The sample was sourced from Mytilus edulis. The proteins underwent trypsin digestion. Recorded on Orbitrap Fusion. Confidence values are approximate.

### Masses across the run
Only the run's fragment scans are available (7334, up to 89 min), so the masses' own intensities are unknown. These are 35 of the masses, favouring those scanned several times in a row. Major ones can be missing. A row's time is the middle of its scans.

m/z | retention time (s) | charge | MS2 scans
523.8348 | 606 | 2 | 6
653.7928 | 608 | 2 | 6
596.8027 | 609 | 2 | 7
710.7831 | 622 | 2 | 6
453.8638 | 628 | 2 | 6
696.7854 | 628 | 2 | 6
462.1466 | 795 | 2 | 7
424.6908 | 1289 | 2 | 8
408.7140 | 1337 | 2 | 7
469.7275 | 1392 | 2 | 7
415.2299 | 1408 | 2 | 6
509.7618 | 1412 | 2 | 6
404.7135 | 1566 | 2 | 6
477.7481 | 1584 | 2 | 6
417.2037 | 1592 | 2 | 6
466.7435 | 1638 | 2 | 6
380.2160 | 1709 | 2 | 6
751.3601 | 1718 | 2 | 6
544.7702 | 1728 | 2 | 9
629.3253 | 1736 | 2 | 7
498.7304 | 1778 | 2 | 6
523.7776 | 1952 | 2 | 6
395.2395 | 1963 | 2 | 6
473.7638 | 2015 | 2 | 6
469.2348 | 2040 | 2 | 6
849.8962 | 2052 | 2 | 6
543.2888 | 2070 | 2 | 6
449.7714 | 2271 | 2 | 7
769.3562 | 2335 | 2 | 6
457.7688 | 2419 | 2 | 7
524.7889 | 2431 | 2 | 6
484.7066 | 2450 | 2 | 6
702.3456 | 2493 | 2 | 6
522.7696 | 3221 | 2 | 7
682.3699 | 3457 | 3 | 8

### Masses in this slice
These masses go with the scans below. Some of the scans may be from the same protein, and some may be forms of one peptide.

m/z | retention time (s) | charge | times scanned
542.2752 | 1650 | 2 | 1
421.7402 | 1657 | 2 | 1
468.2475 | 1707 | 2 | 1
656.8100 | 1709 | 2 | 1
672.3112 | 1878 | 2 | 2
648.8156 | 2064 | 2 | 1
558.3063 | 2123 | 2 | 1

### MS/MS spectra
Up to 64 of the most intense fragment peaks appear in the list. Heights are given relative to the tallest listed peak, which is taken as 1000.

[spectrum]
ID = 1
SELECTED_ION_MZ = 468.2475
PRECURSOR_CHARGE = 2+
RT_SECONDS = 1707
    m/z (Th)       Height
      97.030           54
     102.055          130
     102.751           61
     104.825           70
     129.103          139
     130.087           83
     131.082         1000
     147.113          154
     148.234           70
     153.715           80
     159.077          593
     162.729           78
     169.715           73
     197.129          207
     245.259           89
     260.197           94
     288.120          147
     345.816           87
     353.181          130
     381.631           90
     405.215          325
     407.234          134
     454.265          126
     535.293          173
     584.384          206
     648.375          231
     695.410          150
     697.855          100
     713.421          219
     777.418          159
Sequence: SAEIQM[Oxidation]LK [0.99]
Ions assigned: 102.055 E immonium, 129.103 y1-18, 130.087 y1-17, 131.082 a2, 147.113 y1, 159.077 b2, 260.197 y2, 288.120 b3, 407.234 y3, 535.293 y4, 648.375 y5, 713.421 y6-64, 777.418 y6

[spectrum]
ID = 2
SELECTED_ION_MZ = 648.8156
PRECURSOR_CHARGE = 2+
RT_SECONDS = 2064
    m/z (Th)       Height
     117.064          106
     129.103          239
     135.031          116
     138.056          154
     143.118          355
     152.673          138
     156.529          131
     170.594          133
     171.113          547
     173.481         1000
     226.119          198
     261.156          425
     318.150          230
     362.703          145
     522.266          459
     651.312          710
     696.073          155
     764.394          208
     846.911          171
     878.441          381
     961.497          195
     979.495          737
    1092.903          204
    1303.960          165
Sequence: VAM[Oxidation]TNIENFNK [0.99]
Ions assigned: 129.103 y1-18, 143.118 a2, 171.113 b2, 261.156 y2, 318.150 b3, 522.266 y4, 651.312 y5, 764.394 y6, 878.441 y7, 979.495 y8

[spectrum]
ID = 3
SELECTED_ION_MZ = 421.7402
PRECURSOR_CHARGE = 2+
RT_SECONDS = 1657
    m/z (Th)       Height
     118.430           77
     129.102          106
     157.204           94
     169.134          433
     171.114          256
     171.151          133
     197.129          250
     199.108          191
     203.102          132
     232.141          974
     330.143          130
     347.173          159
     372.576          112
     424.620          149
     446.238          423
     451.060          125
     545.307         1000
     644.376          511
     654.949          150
Sequence: TPVVVDGR [0.99]
Ions assigned: 169.134 internal PV-28, 171.114 a2, 197.129 internal PV, 199.108 b2, 232.141 y2, 330.143 y3-17, 347.173 y3, 446.238 y4, 545.307 y5, 644.376 y6

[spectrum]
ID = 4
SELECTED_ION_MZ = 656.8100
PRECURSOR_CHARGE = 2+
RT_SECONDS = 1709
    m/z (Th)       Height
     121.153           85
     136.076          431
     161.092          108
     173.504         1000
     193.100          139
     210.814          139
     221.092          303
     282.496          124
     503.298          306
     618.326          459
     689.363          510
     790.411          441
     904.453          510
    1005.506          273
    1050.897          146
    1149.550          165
Sequence: YGSTNTADSLQR [0.99]
Ions assigned: 136.076 Y immonium, 193.100 a2, 221.092 b2, 503.298 y4, 618.326 y5, 689.363 y6, 790.411 y7, 904.453 y8, 1005.506 y9, 1149.550 y11

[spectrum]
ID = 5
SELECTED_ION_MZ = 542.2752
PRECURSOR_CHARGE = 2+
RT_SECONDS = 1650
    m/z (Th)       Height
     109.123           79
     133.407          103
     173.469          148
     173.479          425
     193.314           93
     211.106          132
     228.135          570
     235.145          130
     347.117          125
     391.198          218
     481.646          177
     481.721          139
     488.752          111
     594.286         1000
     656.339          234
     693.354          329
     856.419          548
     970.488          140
Sequence: INYVSGSSTR [0.90]
Ions assigned: 211.106 b2-17, 228.135 b2, 391.198 b3, 594.286 y6, 693.354 y7, 856.419 y8

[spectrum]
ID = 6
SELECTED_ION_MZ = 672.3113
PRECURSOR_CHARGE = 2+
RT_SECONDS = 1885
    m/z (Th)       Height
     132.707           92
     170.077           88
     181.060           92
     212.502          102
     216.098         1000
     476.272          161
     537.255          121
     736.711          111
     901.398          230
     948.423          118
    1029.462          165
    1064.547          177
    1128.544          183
Sequence: SQVQDYM[Oxidation]TEVK [0.90]
Ions assigned: 216.098 b2, 476.272 y4, 901.398 y7, 1029.462 y8

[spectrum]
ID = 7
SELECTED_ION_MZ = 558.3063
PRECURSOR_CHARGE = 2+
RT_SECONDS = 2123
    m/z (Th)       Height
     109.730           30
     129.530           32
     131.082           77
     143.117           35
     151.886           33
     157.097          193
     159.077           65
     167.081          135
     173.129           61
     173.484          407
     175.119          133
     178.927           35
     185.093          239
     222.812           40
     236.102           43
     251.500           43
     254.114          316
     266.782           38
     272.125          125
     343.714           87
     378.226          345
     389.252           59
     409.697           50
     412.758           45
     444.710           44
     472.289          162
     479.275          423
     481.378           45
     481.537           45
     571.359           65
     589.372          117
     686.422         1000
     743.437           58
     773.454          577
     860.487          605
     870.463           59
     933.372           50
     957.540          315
Sequence: ASPSSPSLTIR [0.99]
Ions assigned: 131.082 a2, 157.097 internal SP-28, 159.077 b2, 167.081 internal SP-18, 175.119 y1, 185.093 internal SP, 254.114 internal SPS-18, 272.125 internal SPS, 343.714 y6^2, 378.226 y7-18^2, 389.252 y3, 479.275 y9^2, 571.359 y5-18, 589.372 y5, 686.422 y6, 773.454 y7, 860.487 y8, 957.540 y9

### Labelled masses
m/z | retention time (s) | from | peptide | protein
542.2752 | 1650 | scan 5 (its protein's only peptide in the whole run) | INYVSGSSTR | COL6A (A0A8S3UC33) (rests on one peptide)
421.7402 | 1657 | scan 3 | TPVVVDGR | COL6A (A0A8S3PPC0)
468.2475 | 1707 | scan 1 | SAEIQM[Oxidation]LK | CEP135 (A0A8S3TPX9)
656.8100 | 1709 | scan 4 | YGSTNTADSLQR | COL6A (A0A8S3PPC0)
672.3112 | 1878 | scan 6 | SQVQDYM[Oxidation]TEVK | CEP135 (A0A8S3TPX9)
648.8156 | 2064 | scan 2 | VAM[Oxidation]TNIENFNK | Calponin-homology (CH) domain-containing protein (A0A8S3VAN8)
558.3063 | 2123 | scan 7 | ASPSSPSLTIR | COL6A (A0A8S3PPC0)

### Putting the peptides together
- Scans 1 and 6: 2 peptides of CEP135 (MEDL_45129, A0A8S3TPX9). These scans cover residues 185-195 and 387-394 of its 536 residues.
- Scans 3, 4 and 7: 3 peptides of COL6A (MEDL_1132, A0A8S3PPC0). These scans cover residues 1531-1542, 1888-1895 and 2000-2010 of its 2895 residues.